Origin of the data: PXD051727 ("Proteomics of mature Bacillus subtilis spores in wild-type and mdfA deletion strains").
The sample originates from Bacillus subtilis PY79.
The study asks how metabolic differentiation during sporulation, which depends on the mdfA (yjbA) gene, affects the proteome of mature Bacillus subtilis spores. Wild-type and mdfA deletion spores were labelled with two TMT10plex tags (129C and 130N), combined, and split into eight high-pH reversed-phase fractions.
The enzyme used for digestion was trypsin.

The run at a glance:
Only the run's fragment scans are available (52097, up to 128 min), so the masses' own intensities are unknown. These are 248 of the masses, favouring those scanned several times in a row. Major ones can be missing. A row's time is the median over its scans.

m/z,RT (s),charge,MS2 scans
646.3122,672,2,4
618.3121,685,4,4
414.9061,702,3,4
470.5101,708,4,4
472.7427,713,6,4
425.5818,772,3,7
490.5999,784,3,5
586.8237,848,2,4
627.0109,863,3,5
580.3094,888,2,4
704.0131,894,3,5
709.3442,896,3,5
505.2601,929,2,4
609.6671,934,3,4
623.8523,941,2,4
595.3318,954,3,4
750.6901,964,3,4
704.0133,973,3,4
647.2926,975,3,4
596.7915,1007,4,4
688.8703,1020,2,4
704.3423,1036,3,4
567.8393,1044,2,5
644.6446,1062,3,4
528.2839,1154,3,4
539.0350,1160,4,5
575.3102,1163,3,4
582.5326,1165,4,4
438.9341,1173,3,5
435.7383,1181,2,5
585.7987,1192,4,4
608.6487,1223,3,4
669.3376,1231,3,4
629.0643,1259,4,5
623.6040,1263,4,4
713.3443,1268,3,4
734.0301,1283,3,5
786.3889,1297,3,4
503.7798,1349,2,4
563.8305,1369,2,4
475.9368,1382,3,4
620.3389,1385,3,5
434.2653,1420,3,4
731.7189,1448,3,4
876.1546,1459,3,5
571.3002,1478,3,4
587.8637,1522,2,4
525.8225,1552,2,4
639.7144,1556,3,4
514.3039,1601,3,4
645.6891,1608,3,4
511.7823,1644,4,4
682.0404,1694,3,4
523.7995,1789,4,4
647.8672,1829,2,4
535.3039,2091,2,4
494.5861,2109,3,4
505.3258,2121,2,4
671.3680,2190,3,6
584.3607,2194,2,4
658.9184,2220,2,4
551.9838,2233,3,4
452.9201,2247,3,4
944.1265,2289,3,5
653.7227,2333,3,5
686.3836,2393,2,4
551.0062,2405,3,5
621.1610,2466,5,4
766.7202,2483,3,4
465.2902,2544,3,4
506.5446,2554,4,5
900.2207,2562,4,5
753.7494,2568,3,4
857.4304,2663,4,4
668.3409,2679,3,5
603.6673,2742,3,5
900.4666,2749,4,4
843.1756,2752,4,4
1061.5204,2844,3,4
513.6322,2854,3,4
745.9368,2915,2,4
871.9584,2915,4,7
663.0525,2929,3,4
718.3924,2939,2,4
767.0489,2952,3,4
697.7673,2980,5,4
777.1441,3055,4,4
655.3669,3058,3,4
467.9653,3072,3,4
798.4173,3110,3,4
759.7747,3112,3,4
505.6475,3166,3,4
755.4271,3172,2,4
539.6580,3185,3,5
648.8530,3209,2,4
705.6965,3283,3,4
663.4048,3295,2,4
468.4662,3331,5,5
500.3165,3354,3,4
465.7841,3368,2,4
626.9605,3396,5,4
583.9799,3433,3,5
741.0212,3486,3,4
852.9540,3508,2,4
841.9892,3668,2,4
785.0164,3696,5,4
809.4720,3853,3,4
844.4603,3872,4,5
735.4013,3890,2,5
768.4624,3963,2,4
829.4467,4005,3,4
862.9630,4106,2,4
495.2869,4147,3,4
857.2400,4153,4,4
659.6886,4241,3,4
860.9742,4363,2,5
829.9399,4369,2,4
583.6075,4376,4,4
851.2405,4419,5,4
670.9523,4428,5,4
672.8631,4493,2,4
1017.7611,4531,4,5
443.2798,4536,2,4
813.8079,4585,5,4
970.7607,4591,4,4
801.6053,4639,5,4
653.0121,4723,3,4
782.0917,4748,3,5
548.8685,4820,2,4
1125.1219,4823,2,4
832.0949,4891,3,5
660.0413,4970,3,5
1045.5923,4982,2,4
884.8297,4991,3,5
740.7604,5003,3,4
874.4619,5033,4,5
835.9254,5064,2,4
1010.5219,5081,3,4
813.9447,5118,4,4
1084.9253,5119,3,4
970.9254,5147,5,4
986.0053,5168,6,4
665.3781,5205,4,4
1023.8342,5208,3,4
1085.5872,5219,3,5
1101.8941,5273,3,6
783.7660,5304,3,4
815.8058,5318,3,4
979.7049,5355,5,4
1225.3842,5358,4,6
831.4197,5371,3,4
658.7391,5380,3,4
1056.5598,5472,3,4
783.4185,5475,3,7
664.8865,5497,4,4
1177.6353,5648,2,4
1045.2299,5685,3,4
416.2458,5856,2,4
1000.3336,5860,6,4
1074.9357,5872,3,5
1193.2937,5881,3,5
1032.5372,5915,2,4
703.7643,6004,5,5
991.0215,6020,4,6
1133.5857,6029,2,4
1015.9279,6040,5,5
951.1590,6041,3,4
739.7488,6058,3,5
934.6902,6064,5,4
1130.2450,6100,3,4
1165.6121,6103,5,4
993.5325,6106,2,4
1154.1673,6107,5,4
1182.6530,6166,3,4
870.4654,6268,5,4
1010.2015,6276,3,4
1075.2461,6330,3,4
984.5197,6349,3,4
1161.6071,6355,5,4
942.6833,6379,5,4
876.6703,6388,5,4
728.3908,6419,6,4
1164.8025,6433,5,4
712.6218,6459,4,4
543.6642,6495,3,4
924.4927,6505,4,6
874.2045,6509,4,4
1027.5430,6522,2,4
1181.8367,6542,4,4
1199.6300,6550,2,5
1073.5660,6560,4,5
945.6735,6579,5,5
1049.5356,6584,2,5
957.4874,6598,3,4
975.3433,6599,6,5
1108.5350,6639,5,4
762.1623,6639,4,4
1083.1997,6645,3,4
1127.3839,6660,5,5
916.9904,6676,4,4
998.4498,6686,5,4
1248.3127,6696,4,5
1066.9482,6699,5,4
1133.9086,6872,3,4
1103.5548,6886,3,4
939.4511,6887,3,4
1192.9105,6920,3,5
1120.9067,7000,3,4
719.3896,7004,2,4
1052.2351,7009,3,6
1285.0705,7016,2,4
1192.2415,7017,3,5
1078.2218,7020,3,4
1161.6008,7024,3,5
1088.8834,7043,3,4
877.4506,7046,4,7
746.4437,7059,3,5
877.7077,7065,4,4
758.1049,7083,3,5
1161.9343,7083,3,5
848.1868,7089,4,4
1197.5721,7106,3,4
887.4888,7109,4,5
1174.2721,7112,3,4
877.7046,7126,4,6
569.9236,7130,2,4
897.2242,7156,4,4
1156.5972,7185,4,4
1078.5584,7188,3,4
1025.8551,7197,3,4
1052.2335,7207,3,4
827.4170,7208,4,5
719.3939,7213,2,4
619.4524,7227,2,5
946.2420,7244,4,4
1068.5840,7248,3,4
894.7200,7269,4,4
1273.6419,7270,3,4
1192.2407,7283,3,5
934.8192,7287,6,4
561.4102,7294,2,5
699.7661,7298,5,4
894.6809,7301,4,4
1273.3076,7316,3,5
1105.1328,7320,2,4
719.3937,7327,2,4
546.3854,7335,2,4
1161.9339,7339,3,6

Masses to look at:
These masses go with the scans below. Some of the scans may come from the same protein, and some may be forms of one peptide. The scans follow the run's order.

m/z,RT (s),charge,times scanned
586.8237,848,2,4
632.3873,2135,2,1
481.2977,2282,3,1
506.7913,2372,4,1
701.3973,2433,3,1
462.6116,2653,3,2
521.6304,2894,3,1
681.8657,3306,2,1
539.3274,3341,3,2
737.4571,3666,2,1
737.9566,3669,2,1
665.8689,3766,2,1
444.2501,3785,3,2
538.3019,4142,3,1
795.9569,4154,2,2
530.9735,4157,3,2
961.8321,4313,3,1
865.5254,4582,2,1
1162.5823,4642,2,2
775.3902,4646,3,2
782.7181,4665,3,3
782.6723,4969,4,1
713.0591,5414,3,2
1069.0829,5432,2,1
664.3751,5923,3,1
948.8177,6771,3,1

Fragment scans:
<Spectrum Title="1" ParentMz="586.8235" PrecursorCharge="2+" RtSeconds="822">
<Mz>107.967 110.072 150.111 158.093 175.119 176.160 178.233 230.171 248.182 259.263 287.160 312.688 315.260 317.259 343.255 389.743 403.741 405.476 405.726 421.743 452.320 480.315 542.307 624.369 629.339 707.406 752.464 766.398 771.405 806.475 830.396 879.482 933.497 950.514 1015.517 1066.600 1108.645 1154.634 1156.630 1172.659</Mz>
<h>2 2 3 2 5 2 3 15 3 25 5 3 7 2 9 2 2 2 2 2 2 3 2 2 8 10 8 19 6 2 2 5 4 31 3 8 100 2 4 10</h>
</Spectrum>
Rank 1: [TMT6plex]-IHSGM[Oxidation]VAGR (good)
Protein: Phenolic acid decarboxylase PadC (padC, O07006)
Fragment annotation:
imm H	110.07
y1-NH3	158.09
y1	175.12
cleaved tag	230.17
b4++	312.69
a1	315.26
b1	343.26
a2	452.32
b2	480.32
y6-CH4SO	542.31
b4	624.37
y7-CH4SO	629.34
b5-CH4SO	707.41
y8-CH4SO	766.40
b5	771.41
b6-CH4SO	806.48
y8	830.40

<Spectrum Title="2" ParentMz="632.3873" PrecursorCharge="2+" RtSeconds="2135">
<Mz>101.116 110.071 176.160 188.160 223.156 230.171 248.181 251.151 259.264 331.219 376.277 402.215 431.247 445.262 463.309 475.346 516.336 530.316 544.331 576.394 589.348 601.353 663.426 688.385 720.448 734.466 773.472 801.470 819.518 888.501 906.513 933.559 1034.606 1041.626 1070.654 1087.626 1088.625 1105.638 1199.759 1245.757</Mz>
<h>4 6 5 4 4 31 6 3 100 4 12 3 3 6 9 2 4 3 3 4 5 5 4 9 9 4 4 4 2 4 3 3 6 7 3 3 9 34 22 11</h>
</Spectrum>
Rank 1: [TMT6plex]-TNVGSISK[TMT6plex] (firm)
Protein: Uncharacterized protein YrpD (yrpD, O05411)
Fragment annotation:
cleaved tag	230.17
b1	331.22
y1	376.28
b2	445.26
y2	463.31
a3	516.34
b3	544.33
y3	576.39
b4	601.35
y4	663.43
b5	688.39
y5	720.45
a6	773.47
b6	801.47
y6	819.52
b7	888.50
y7	933.56

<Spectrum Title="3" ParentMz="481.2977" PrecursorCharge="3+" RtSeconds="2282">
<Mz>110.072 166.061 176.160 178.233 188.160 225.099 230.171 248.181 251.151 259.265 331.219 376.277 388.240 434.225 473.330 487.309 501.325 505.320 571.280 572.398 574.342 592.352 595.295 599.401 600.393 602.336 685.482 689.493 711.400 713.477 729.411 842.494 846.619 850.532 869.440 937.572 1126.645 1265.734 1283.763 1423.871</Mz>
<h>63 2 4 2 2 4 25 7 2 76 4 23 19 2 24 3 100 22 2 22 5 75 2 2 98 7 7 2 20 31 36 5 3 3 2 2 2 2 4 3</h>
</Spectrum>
Rank 1: [TMT6plex]-TGLVIHSEK[TMT6plex] (firm)
Protein: Uncharacterized oxidoreductase YkpB (ykpB, O31717)
Fragment annotation:
imm H	110.07
int(HS)	225.10
cleaved tag	230.17
int(IH)	251.15
b1	331.22
y1	376.28
b2	388.24
a3	473.33
y2-H2O	487.31
b3	501.33
y2	505.32
a4	572.40
y3-H2O	574.34
y3	592.35
b4	600.39
a5	685.48
y4-H2O	711.40
b5	713.48
y4	729.41
y5	842.49
b6	850.53
b7	937.57

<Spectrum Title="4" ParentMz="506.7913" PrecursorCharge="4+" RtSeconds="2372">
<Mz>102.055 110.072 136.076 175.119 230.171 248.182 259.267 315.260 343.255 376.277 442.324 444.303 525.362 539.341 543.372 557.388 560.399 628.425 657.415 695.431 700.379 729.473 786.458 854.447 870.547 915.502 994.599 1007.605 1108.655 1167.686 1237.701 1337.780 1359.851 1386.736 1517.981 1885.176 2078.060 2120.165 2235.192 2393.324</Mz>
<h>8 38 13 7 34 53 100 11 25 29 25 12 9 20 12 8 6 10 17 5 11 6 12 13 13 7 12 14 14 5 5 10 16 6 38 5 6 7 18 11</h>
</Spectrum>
Rank 1: [TMT6plex]-TIIATPHHNN[Deamidated]GVYK[TMT6plex] (fair) / [TMT6plex]-TIIATPHHNNGVYK[TMT6plex] picked at isotope +1 (speculative) / [TMT6plex]-TIIATPHHN[Deamidated]NGVYK[TMT6plex] (speculative)
Protein: Tyrosine-protein phosphatase YwqE (ywqE, P96717)
Fragment annotation for the leading candidate:
imm H	110.07
imm Y	136.08
cleaved tag	230.17
y1	376.28
b2	444.30
y2	539.34
b3	557.39
b4	628.43
y4	695.43
b5	729.47
b11	1386.74

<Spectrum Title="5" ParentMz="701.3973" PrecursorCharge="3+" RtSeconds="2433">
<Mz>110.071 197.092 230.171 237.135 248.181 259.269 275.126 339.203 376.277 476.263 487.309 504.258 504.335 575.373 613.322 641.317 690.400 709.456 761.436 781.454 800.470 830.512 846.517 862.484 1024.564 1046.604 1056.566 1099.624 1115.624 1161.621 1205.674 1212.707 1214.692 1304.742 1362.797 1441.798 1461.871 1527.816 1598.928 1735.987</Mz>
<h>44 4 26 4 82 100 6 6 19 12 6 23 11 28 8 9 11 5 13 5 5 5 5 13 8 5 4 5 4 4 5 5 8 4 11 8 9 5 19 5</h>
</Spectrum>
Rank 1: [TMT6plex]-VN[Ammonia-loss]GIHHVSALTADAQK[TMT6plex] (speculative)
Protein: Putative ring-cleaving dioxygenase MhqA (mhqA, O34689), if the peptide is right
Fragment annotation:
imm H	110.07
cleaved tag	230.17
y1	376.28
y2-NH3	487.31
y2	504.34
y3	575.37
y4	690.40
y5	761.44
y6	862.48
y8	1046.60
y9-H2O	1115.62
y10-H2O	1214.69
b13	1527.82

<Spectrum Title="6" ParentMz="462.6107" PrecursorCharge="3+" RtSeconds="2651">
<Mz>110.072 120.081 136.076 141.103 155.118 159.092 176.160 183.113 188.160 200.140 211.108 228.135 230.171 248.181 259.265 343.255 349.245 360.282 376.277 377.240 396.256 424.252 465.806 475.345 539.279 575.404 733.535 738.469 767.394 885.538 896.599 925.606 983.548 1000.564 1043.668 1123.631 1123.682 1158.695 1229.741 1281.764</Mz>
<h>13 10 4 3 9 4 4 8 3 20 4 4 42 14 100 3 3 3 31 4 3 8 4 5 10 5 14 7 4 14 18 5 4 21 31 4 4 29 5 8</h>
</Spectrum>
Rank 1: NLDFYK[TMT6plex]K[TMT6plex] (firm)
Protein: Putative ring-cleaving dioxygenase MhqA (mhqA, O34689)
Fragment annotation:
imm F	120.08
imm Y	136.08
a2	200.14
b2-NH3	211.11
b2	228.14
cleaved tag	230.17
y1	376.28
y2	733.54
y3	896.60
y4	1043.67
y5	1158.70

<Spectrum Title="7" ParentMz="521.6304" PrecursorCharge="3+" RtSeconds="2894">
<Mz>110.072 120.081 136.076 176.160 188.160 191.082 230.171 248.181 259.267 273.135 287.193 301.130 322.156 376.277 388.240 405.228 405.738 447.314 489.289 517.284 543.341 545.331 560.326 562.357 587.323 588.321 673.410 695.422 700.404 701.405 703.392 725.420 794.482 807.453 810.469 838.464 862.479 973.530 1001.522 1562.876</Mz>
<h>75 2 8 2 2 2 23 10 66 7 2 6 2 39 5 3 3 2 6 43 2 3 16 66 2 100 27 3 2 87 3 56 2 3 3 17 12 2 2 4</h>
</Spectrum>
Rank 1: [TMT6plex]-GTEALHYWK[TMT6plex] (firm)
Protein: Putative ring-cleaving dioxygenase MhqA (mhqA, O34689)
Fragment annotation:
imm H	110.07
imm Y	136.08
cleaved tag	230.17
int(HY-CO)	273.14
b1	287.19
int(HY)	301.13
y1	376.28
b2	388.24
a3	489.29
b3	517.28
y2-NH3	545.33
a4	560.33
y2	562.36
b4	588.32
a5	673.41
b5	701.41
y3	725.42
a6	810.47
b6	838.46
y4	862.48
a7	973.53
b7	1001.52
p	1562.88

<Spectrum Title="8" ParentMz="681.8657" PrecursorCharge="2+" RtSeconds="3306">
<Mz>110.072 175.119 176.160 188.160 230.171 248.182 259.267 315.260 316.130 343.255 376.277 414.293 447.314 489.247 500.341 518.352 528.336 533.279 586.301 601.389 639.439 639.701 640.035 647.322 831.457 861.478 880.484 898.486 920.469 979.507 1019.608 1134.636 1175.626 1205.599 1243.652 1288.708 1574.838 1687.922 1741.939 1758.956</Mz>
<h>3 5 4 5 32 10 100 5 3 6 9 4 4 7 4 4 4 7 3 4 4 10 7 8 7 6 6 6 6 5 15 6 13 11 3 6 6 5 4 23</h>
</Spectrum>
Rank 1: [TMT6plex]-TSDNIPW[Dioxidation]LR (tentative)
Protein: Putative sporulation-specific glycosylase YdhD (ydhD, O05495), if the peptide is right
Fragment annotation:
y1	175.12
cleaved tag	230.17
y3-NH3	489.25
b3	533.28
y4-NH3	586.30
b4	647.32

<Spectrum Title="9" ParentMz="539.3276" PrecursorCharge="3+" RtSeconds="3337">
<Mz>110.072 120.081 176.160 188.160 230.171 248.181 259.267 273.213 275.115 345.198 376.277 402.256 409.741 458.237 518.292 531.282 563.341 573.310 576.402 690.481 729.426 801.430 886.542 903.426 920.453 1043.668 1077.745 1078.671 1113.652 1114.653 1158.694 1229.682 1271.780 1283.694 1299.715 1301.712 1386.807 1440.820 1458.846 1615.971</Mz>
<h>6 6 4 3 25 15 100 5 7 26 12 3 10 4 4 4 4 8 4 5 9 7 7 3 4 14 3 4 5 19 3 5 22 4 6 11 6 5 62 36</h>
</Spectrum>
Relative to scan 6, this peptide measures about 230.15 Da heavier. Recurring here: scan 6's y1, y4 and y5.
Rank 1: [TMT6plex]-N[Deamidated]LDFYK[TMT6plex]K[TMT6plex] (firm)
Protein: Putative ring-cleaving dioxygenase MhqA (mhqA, O34689)
Fragment annotation:
imm F	120.08
cleaved tag	230.17
b1	345.20
y1	376.28
b3	573.31
y4	1043.67
y5	1158.69
y6	1271.78
p	1615.97

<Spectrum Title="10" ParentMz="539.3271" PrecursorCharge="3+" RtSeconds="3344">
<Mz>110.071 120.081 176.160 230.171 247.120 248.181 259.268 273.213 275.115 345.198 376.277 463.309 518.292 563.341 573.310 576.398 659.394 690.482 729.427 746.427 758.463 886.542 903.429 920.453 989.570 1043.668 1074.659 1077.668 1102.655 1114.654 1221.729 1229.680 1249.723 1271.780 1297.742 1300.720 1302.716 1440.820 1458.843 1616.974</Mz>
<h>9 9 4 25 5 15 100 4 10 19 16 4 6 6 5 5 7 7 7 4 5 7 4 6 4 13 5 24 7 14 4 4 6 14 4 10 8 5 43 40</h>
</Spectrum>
The same precursor as scan 9 and at about the same time. Shared peaks include scan 9's b1, b3, y1, y4 and y6.
Rank 1: [TMT6plex]-N[Deamidated]LDFYK[TMT6plex]K[TMT6plex] (good)
Protein: Putative ring-cleaving dioxygenase MhqA (mhqA, O34689)
Fragment annotation:
imm F	120.08
cleaved tag	230.17
b1	345.20
y1	376.28
b3	573.31
y4	1043.67
y6	1271.78

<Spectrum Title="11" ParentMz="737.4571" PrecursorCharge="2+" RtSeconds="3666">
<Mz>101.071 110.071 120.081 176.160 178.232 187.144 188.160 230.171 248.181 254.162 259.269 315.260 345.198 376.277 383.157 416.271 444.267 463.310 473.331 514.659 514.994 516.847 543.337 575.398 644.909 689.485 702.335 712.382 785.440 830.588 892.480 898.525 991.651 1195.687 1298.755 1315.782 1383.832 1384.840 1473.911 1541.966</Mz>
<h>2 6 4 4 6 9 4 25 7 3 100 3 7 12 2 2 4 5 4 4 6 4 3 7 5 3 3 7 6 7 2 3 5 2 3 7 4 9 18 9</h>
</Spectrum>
Rank 1: [TMT6plex]-DVVNQIISK[TMT6plex] (good)
Protein: Uncharacterized protein YfjC (yfjC, O31556)
Fragment annotation:
imm Q	101.07
cleaved tag	230.17
b1	345.20
y1	376.28
a2	416.27
b2	444.27
y2	463.31
b3	543.34
y4	689.49
b5	785.44
b6	898.53
p	1473.91

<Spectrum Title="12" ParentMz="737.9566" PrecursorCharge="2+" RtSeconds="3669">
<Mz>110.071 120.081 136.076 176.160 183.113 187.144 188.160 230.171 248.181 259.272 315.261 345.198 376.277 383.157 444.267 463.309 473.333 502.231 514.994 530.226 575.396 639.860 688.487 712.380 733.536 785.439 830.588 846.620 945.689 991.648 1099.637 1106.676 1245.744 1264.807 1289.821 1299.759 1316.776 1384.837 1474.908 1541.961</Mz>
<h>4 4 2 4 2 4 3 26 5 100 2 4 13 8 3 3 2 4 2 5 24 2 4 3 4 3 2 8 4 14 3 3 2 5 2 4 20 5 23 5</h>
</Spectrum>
Rank 1: [TMT6plex]-DVVNQIISK[TMT6plex] picked at isotope +1 (fair)
Protein: Uncharacterized protein YfjC (yfjC, O31556), if the peptide is right
Fragment annotation:
cleaved tag	230.17
b1	345.20
y1	376.28
b2	444.27
y2	463.31
b5	785.44

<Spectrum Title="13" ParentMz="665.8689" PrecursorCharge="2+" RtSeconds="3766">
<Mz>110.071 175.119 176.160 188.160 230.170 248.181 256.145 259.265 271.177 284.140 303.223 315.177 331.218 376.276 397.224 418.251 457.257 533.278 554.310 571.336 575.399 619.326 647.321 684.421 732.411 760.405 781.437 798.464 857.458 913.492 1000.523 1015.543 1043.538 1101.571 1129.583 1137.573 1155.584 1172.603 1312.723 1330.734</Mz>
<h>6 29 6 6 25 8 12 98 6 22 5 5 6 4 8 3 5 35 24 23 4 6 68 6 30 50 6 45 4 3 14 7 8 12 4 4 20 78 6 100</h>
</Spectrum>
Rank 1: [TMT6plex]-TSDNIPWLR (firm)
Protein: Putative sporulation-specific glycosylase YdhD (ydhD, O05495)
Fragment annotation:
y1	175.12
cleaved tag	230.17
int(PW-CO)	256.15
y2-NH3	271.18
int(PW)	284.14
a1	303.22
b1	331.22
int(IPW)	397.22
b2	418.25
b3	533.28
y4-NH3	554.31
y4	571.34
a4	619.33
b4	647.32
y5	684.42
a5	732.41
b5	760.41
y6-NH3	781.44
y6	798.46
b6	857.46
y7	913.49
y8	1000.52
a7	1015.54
b7	1043.54
p	1330.73

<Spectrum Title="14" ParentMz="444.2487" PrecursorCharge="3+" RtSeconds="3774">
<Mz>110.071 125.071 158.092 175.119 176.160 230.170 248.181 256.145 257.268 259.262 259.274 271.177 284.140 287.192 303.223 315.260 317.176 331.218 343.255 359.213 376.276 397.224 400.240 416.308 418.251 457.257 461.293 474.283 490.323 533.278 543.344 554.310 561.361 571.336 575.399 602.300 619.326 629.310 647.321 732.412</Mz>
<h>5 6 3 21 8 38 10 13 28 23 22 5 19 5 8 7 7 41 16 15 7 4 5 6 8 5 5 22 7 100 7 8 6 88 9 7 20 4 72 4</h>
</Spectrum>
Same neutral mass as scan 13, at another charge and at about the same time. Recurring here: that scan's b1, b2, b3, b4, y1 and y4.
Rank 1: [TMT6plex]-TSDNIPWLR (firm)
Protein: Putative sporulation-specific glycosylase YdhD (ydhD, O05495)
Fragment annotation:
y1-NH3	158.09
y1	175.12
cleaved tag	230.17
int(PW-CO)	256.15
y2-NH3	271.18
int(PW)	284.14
a1	303.22
b1	331.22
int(IPW)	397.22
b2-H2O	400.24
b2	418.25
y3	474.28
b3	533.28
y4-NH3	554.31
y4	571.34
a4	619.33
b4-H2O	629.31
b4	647.32

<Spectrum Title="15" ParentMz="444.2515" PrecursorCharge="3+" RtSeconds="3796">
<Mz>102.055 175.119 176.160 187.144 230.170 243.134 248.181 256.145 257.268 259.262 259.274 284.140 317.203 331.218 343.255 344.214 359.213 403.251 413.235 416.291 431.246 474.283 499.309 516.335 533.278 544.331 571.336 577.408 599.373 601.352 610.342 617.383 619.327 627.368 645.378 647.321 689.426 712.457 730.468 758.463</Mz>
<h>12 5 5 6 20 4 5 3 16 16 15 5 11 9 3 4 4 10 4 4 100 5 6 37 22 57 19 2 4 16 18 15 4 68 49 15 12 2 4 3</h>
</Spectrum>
Same precursor as scan 14 and at about the same time. The peaks in common include scan 14's b1, b3, b4, y1, y3 and y4.
Rank 1: [TMT6plex]-TSDNIPWLR (good)
Protein: Putative sporulation-specific glycosylase YdhD (ydhD, O05495)
Fragment annotation:
y1	175.12
cleaved tag	230.17
b1	331.22
y3	474.28
b3	533.28
y4	571.34
a4	619.33
b4	647.32

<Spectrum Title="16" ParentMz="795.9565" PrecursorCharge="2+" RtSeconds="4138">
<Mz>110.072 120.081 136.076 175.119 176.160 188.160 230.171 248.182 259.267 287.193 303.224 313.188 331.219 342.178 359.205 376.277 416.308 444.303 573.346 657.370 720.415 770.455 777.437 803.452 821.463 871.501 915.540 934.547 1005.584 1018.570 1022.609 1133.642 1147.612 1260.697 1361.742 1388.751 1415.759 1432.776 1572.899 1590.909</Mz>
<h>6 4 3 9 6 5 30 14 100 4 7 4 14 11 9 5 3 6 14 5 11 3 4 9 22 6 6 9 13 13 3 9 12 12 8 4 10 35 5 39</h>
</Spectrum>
Rank 1: [TMT6plex]-TIEFTIAQVPSR (firm)
Protein: Putative sporulation-specific glycosylase YdhD (ydhD, O05495)
Fragment annotation:
imm F	120.08
y1	175.12
cleaved tag	230.17
a1	303.22
int(IAQ)	313.19
b1	331.22
y3-NH3	342.18
y3	359.21
a2	416.31
b2	444.30
b3	573.35
y6	657.37
b4	720.42
y7	770.46
b5-H2O	803.45
b5	821.46
y8	871.50
b6	934.55
b7	1005.58
y9	1018.57
b8	1133.64
y10	1147.61
y11	1260.70
p	1590.91

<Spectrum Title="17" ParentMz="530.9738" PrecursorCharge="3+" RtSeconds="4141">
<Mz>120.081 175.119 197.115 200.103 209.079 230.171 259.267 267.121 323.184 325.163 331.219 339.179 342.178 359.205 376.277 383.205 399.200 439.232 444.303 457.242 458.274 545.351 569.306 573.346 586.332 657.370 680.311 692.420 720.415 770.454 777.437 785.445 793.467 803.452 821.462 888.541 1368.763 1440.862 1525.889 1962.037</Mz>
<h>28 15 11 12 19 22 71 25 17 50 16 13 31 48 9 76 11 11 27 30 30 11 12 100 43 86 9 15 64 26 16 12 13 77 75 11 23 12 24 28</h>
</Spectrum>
The same neutral mass as scan 16, in a different charge state and at about the same time. The peaks in common include that scan's b2, b3, b4, b5, y1, y3, y6 and y7.
Rank 1: [TMT6plex]-TIEFTIAQVPSR (firm)
Protein: Putative sporulation-specific glycosylase YdhD (ydhD, O05495)
Fragment annotation:
imm F	120.08
y1	175.12
int(AQ)	200.10
cleaved tag	230.17
b1	331.22
y3-NH3	342.18
y3	359.21
b2	444.30
y4	458.27
a3	545.35
y5-NH3	569.31
b3	573.35
y5	586.33
y6	657.37
a4	692.42
b4	720.42
y7	770.45
a5	793.47
b5-H2O	803.45
b5	821.46

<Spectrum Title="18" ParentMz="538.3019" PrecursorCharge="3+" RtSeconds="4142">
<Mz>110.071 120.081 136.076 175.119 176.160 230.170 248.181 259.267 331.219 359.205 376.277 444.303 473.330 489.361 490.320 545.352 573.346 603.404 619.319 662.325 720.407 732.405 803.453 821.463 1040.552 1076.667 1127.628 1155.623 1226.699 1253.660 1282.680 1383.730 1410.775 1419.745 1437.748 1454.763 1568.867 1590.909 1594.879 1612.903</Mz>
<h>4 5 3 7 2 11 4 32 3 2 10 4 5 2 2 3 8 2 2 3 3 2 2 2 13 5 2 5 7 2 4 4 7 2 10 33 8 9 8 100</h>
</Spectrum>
Rank 1: unknown

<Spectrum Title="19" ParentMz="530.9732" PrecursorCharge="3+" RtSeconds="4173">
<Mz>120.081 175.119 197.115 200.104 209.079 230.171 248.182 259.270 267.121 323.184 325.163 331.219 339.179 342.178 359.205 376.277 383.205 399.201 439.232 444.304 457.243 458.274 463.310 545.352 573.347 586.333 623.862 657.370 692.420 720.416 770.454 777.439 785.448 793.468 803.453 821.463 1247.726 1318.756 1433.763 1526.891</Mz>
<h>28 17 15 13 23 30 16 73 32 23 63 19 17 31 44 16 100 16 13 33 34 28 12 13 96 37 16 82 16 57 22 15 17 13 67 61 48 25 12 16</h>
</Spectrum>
The same neutral mass as scan 16, at another charge. Shared peaks include that scan's b2, b3, b4, b5, y1, y3, y6 and y7.
Rank 1: [TMT6plex]-TIEFTIAQVPSR (firm)
Protein: Putative sporulation-specific glycosylase YdhD (ydhD, O05495)
Fragment annotation:
imm F	120.08
y1	175.12
int(AQ)	200.10
cleaved tag	230.17
b1	331.22
y3-NH3	342.18
y3	359.21
b2	444.30
y4	458.27
a3	545.35
b3	573.35
y5	586.33
y6	657.37
a4	692.42
b4	720.42
y7	770.45
a5	793.47
b5-H2O	803.45
b5	821.46

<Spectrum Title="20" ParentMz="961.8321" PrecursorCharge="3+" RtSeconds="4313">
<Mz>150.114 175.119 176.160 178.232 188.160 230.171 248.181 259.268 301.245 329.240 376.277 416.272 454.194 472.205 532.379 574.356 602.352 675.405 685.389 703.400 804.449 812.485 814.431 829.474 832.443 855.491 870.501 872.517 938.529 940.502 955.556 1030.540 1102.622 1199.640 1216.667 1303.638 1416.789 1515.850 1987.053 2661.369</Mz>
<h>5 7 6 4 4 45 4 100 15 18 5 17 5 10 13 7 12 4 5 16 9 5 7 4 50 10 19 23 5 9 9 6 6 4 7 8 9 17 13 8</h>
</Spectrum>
Rank 1: [TMT6plex]-VSWTEPTGTDVSLNFM[Oxidation]PNEK[TMT6plex]R picked at isotope +1 (firm)
Protein: Phenolic acid decarboxylase PadC (padC, O07006)
Fragment annotation:
y1	175.12
cleaved tag	230.17
a1	301.25
b1	329.24
b2	416.27
int(PTGTD)	472.21
y2	532.38
a3	574.36
b3	602.35
a4	675.41
b4-H2O	685.39
b4	703.40
a5	804.45
b5-H2O	814.43
b5	832.44
y5-NH3	855.49
y5	872.52
y6-CH4SO	955.56
b7	1030.54
y7-CH4SO	1102.62
y8-CH4SO	1216.67
b10	1303.64
y10-CH4SO	1416.79
y11-CH4SO	1515.85
y16-CH4SO	1987.05

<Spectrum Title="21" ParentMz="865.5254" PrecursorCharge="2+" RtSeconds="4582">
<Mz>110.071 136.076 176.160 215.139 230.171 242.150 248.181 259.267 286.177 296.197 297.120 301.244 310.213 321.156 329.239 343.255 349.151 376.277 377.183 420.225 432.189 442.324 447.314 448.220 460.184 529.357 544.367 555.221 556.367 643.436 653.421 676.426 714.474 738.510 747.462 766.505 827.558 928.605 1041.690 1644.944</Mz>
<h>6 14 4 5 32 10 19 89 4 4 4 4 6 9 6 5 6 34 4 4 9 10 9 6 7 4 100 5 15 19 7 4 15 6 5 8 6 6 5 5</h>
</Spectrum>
Rank 1: LQAGGYVLTIAVPAK[TMT6plex] (firm)
Protein: Putative sporulation-specific glycosylase YdhD (ydhD, O05495)
Fragment annotation:
imm Y	136.08
int(LT)	215.14
cleaved tag	230.17
b2	242.15
int(TIA)	286.18
int(AGGY)	349.15
y1	376.28
int(GGYV)	377.18
y2	447.31
y3	544.37
y4	643.44
y5	714.47
y6	827.56
y7	928.61
y8	1041.69

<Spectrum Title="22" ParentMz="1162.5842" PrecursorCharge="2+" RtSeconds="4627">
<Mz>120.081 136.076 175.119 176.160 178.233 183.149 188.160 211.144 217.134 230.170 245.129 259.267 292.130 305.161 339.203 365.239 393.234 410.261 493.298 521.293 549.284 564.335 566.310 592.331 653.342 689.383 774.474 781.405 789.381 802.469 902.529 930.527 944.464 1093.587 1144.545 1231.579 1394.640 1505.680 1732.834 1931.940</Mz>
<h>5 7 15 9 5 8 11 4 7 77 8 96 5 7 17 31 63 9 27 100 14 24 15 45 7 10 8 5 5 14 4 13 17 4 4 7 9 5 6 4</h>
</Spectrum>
Rank 1: [TMT6plex]-YQAPIQYSAEYQSPFFR (firm)
Protein: Putative sporulation-specific glycosylase YdhD (ydhD, O05495)
Fragment annotation:
imm F	120.08
imm Y	136.08
y1	175.12
int(PI-CO)	183.15
int(PI)	211.14
int(PF-CO)	217.13
cleaved tag	230.17
int(PF)	245.13
int(QY)	292.13
y2-NH3	305.16
int(PIQ)	339.20
a1	365.24
b1	393.23
a2	493.30
b2	521.29
y4-NH3	549.28
a3	564.34
y4	566.31
b3	592.33
y5	653.34
b4	689.38
a5	774.47
y6	781.41
b5	802.47
a6	902.53
b6	930.53
y7	944.46
b7	1093.59
y9	1144.55
y10	1231.58
y11	1394.64
y12-NH3	1505.68
y14	1732.83
y16	1931.94

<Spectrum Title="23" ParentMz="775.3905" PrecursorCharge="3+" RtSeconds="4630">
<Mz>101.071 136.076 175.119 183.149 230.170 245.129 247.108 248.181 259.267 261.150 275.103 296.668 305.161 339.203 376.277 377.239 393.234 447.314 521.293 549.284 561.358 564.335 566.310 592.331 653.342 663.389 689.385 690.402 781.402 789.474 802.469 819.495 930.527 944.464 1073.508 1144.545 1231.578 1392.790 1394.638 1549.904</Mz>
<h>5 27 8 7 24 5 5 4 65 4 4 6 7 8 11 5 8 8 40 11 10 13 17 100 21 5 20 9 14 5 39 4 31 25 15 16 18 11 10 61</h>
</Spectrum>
Same neutral mass as scan 22, at another charge and at about the same time. Shared peaks include scan 22's y1, y4, y5, y6, y7, y9, y10 and y11.
Rank 1: [TMT6plex]-YQAPIQYSAEYQSPFFR (firm)
Protein: Putative sporulation-specific glycosylase YdhD (ydhD, O05495)
Fragment annotation:
imm Q	101.07
imm Y	136.08
y1	175.12
cleaved tag	230.17
int(PF)	245.13
y2-NH3	305.16
int(PIQ)	339.20
b1	393.23
b2	521.29
y4-NH3	549.28
a3	564.34
y4	566.31
b3	592.33
y5	653.34
b4	689.39
y6	781.40
b5	802.47
b6	930.53
y7	944.46
y8	1073.51
y9	1144.55
y10	1231.58
y11	1394.64

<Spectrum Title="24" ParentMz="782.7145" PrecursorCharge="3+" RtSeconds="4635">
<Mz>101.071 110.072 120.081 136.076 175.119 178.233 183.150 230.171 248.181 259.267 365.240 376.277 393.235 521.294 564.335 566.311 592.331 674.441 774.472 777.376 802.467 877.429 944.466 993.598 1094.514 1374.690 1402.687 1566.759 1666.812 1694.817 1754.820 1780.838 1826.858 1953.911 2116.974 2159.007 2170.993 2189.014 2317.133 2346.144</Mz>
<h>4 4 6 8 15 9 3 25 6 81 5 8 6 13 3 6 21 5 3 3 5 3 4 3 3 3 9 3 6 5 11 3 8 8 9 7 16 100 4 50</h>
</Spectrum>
Rank 1: [TMT6plex]-YQAPIQYSAEYQSPFFR with a sodium ion in place of a proton (+21.982 Da); the site is not settled (tentative)
Protein: Putative sporulation-specific glycosylase YdhD (ydhD, O05495), if the peptide is right
Fragment annotation:
imm Q	101.07
imm F	120.08
imm Y	136.08
y1	175.12
cleaved tag	230.17
a1	365.24
b1	393.24
b2	521.29
a3	564.34
y4	566.31
b3	592.33
a5	774.47
b5	802.47
y7	944.47
a10	1374.69
b10	1402.69
y14	1754.82
b13	1780.84
y16	1953.91
p	2346.14

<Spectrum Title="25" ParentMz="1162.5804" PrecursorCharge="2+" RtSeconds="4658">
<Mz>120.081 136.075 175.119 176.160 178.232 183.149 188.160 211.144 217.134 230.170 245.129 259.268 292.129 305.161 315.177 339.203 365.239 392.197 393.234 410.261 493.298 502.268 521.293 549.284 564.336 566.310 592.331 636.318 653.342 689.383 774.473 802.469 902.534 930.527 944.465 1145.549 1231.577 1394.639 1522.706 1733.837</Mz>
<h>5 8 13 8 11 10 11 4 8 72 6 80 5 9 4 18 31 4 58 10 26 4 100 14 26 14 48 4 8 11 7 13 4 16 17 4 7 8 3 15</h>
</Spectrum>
The same neutral mass as scan 23, at another charge and at about the same time. The peaks in common include that scan's b5, b6, y1, y4, y5, y7, y10 and y11.
Rank 1: [TMT6plex]-YQAPIQYSAEYQSPFFR (firm)
Protein: Putative sporulation-specific glycosylase YdhD (ydhD, O05495)
Fragment annotation:
imm F	120.08
imm Y	136.08
y1	175.12
int(PI-CO)	183.15
int(PI)	211.14
int(PF-CO)	217.13
cleaved tag	230.17
int(PF)	245.13
int(QY)	292.13
y2-NH3	305.16
int(PIQ)	339.20
a1	365.24
int(PFF)	392.20
b1	393.23
a2	493.30
int(PIQY)	502.27
b2	521.29
y4-NH3	549.28
a3	564.34
y4	566.31
b3	592.33
y5-NH3	636.32
y5	653.34
b4	689.38
a5	774.47
b5	802.47
a6	902.53
b6	930.53
y7	944.47
y10	1231.58
y11	1394.64
y12	1522.71

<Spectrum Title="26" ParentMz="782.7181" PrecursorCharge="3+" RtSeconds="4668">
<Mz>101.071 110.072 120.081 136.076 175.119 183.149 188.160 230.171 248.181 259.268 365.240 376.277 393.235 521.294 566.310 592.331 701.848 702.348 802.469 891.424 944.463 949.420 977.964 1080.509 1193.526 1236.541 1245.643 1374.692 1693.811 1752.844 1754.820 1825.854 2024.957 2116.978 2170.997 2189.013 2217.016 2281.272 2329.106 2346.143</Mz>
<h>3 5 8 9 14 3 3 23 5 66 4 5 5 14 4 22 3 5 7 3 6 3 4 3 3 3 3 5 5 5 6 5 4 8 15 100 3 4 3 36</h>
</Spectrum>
Compared with scan 22, this peptide measures about 21.98 Da heavier. Recurring here: that scan's b1, b2, b3, b5, y1, y4 and y7. Shifted by that mass: that scan's y14 to 1754.82.
Rank 1: [TMT6plex]-YQAPIQYSAEYQSPFFR with a sodium ion in place of a proton (+21.982 Da); the site is not settled (good)
Protein: Putative sporulation-specific glycosylase YdhD (ydhD, O05495)
Fragment annotation:
imm Q	101.07
imm F	120.08
imm Y	136.08
y1	175.12
cleaved tag	230.17
a1	365.24
b1	393.24
b2	521.29
y4	566.31
b3	592.33
b5	802.47
y7	944.46
y10-NH3	1236.54
b12	1693.81
y14	1754.82
y15	1825.85
b15	2024.96
p	2346.14

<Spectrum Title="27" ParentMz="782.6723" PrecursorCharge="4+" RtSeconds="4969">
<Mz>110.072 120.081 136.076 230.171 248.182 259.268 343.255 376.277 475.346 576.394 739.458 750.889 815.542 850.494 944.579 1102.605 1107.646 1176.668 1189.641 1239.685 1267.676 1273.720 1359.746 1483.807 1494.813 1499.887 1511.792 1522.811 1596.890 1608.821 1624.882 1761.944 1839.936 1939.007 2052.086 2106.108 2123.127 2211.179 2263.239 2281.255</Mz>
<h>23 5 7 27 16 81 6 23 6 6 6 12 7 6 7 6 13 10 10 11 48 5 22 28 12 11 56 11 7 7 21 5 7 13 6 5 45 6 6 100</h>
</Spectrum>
Rank 1: [TMT6plex]-LK[TMT6plex]DEYC[Carbamidomethyl]PFIHVLNDADYTVK[TMT6plex] (firm)
Protein: Uncharacterized protein YfjC (yfjC, O31556)
Fragment annotation:
imm H	110.07
imm F	120.08
imm Y	136.08
cleaved tag	230.17
b1	343.26
y1	376.28
y2	475.35
y3	576.39
y4	739.46
b3	815.54
b4	944.58
b5	1107.65
a6	1239.69
b6	1267.68
a8	1483.81
b8	1511.79
a9	1596.89
b9	1624.88
b10	1761.94

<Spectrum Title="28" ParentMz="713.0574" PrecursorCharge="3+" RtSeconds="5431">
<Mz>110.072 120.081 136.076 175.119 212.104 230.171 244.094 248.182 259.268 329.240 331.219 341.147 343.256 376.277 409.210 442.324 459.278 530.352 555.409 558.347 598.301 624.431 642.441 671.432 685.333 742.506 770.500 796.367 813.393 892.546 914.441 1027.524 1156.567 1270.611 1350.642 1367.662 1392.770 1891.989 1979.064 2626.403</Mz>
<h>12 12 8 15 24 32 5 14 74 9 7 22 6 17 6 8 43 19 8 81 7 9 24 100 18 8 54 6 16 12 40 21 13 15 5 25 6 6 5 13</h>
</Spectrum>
Rank 1: [TMT6plex]-TQVLVPNELTQSFFER (firm)
Protein: Protein RibT (ribT, P17622)
Fragment annotation:
imm F	120.08
y1	175.12
int(PN)	212.10
cleaved tag	230.17
int(NE)	244.09
b1	331.22
int(PNE)	341.15
b2	459.28
a3	530.35
b3	558.35
y4	598.30
b4	671.43
y5	685.33
a5	742.51
b5	770.50
y6-NH3	796.37
y6	813.39
y7	914.44
y8	1027.52
y9	1156.57
y10	1270.61
y11-NH3	1350.64
y11	1367.66

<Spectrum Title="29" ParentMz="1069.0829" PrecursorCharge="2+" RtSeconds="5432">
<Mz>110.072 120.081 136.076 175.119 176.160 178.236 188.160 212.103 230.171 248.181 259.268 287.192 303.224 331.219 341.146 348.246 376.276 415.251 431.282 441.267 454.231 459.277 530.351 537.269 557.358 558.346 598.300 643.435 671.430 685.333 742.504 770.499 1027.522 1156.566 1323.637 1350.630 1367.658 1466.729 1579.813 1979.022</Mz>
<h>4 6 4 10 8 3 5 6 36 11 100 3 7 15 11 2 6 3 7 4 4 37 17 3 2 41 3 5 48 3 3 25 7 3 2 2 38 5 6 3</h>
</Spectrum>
The same neutral mass as scan 28, at another charge and at about the same time. Shared peaks include scan 28's b4, b5, y1, y4, y5, y8, y9 and y11.
Rank 1: [TMT6plex]-TQVLVPNELTQSFFER (firm)
Protein: Protein RibT (ribT, P17622)
Fragment annotation:
imm F	120.08
y1	175.12
int(PN)	212.10
cleaved tag	230.17
a1	303.22
b1	331.22
int(PNE)	341.15
a2	431.28
b2-H2O	441.27
int(PNEL)	454.23
b2	459.28
a3	530.35
b3	558.35
y4	598.30
a4	643.44
b4	671.43
y5	685.33
a5	742.50
b5	770.50
y8	1027.52
y9	1156.57
y11-NH3	1350.63
y11	1367.66
y12	1466.73
y13	1579.81

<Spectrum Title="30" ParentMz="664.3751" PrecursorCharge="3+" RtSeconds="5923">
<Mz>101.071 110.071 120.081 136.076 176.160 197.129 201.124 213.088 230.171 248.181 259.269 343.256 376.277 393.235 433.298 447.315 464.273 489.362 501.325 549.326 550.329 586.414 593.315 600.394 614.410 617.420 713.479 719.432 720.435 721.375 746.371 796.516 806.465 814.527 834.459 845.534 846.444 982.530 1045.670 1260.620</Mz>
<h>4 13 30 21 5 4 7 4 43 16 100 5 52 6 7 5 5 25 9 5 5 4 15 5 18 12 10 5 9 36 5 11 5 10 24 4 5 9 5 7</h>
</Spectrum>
Rank 1: [TMT6plex]-YAEQLFYDLQLK[TMT6plex] picked at isotope +2 (firm)
Protein: Tyrosine-protein phosphatase YwqE (ywqE, P96717)
Fragment annotation:
imm Q	101.07
imm F	120.08
imm Y	136.08
cleaved tag	230.17
y1	376.28
b1	393.24
b2	464.27
y2	489.36
b3	593.32
y3-NH3	600.39
y3	617.42
y4-NH3	713.48
b4	721.38
a5	806.47
b5	834.46
y5	845.53

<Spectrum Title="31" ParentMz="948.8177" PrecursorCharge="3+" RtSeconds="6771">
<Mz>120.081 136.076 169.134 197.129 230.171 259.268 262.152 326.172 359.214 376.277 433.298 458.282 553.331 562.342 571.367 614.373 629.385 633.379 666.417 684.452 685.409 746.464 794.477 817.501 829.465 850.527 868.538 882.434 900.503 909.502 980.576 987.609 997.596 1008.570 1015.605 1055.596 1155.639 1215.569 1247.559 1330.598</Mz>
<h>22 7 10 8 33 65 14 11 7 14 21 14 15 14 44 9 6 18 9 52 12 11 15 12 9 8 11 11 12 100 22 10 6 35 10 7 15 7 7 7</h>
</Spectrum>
Rank 1: [TMT6plex]-VSHLQDVFVFIDAFDYQLTDSR (good)
Protein: Stage VI sporulation protein D (spoVID, P37963)
Fragment annotation:
imm F	120.08
imm Y	136.08
cleaved tag	230.17
y2	262.15
b3	553.33
b4	666.42
b5	794.48
y7	882.43
b6	909.50
a7	980.58
b7	1008.57
b8	1155.64
y10	1215.57
y11	1330.60

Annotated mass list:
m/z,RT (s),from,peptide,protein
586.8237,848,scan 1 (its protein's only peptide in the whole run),[TMT6plex]-IHSGM[Oxidation]VAGR,padC (rests on one peptide)
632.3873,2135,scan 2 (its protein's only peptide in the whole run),[TMT6plex]-TNVGSISK[TMT6plex],yrpD (rests on one peptide)
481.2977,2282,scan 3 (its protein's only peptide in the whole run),[TMT6plex]-TGLVIHSEK[TMT6plex],ykpB (rests on one peptide)
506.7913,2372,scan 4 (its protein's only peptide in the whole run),[TMT6plex]-TIIATPHHNN[Deamidated]GVYK[TMT6plex] (modification uncertain),ywqE (rests on one peptide)
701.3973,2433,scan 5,[TMT6plex]-VN[Ammonia-loss]GIHHVSALTADAQK[TMT6plex] (only a guess),"mhqA, if the peptide is right"
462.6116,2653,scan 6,NLDFYK[TMT6plex]K[TMT6plex],mhqA
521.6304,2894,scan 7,[TMT6plex]-GTEALHYWK[TMT6plex],mhqA
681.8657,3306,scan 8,[TMT6plex]-TSDNIPW[Dioxidation]LR (only a guess),"ydhD, if the peptide is right"
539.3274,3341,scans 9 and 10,[TMT6plex]-N[Deamidated]LDFYK[TMT6plex]K[TMT6plex],mhqA
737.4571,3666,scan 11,[TMT6plex]-DVVNQIISK[TMT6plex],yfjC
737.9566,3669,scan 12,[TMT6plex]-DVVNQIISK[TMT6plex] picked at isotope +1 (uncertain),"yfjC, if the peptide is right"
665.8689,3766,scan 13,[TMT6plex]-TSDNIPWLR,ydhD
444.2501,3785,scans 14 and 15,[TMT6plex]-TSDNIPWLR,ydhD
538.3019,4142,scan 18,no label,-
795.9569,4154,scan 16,[TMT6plex]-TIEFTIAQVPSR,ydhD
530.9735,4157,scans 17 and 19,[TMT6plex]-TIEFTIAQVPSR,ydhD
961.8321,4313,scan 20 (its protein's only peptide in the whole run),[TMT6plex]-VSWTEPTGTDVSLNFM[Oxidation]PNEK[TMT6plex]R picked at isotope +1,padC (rests on one peptide)
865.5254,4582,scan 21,LQAGGYVLTIAVPAK[TMT6plex],ydhD
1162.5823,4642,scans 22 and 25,[TMT6plex]-YQAPIQYSAEYQSPFFR,ydhD
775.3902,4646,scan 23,[TMT6plex]-YQAPIQYSAEYQSPFFR,ydhD
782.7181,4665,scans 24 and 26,[TMT6plex]-YQAPIQYSAEYQSPFFR + a sodium ion in place of a proton (+21.982 Da) (site open),ydhD
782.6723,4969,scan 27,[TMT6plex]-LK[TMT6plex]DEYC[Carbamidomethyl]PFIHVLNDADYTVK[TMT6plex],yfjC
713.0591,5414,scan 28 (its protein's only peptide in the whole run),[TMT6plex]-TQVLVPNELTQSFFER,ribT (rests on one peptide)
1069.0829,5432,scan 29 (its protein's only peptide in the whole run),[TMT6plex]-TQVLVPNELTQSFFER,ribT (rests on one peptide)
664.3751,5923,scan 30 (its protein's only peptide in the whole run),[TMT6plex]-YAEQLFYDLQLK[TMT6plex] picked at isotope +2,ywqE (rests on one peptide)
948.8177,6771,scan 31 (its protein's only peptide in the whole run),[TMT6plex]-VSHLQDVFVFIDAFDYQLTDSR,spoVID (rests on one peptide)

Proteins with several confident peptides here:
- Scans 1 and 20: 2 peptides of Phenolic acid decarboxylase PadC (padC, O07006). These scans cover residues 33-41 and 60-80 of its 161 residues.
- Scans 4 and 30: 2 peptides of Tyrosine-protein phosphatase YwqE (ywqE, P96717). These scans cover residues 36-49 and 117-128 of its 254 residues.
- Scans 6, 7, 9 and 10: 2 peptides of Putative ring-cleaving dioxygenase MhqA (mhqA, O34689). These scans cover residues 19-25 and 86-94 of its 316 residues. Scan 5 may belong here too.
- Scans 11 and 27: 2 peptides of Uncharacterized protein YfjC (yfjC, O31556). These scans cover residues 66-85 and 247-255 of its 255 residues. Scan 12 may belong here too.
- Scans 13, 14, 15, 16, 17, 19, 21, 22, 23, 25 and 26: 4 peptides of Putative sporulation-specific glycosylase YdhD (ydhD, O05495). These scans cover residues 233-256, 296-307 and 345-361 of its 420 residues. Scans 8 and 24 may belong here too.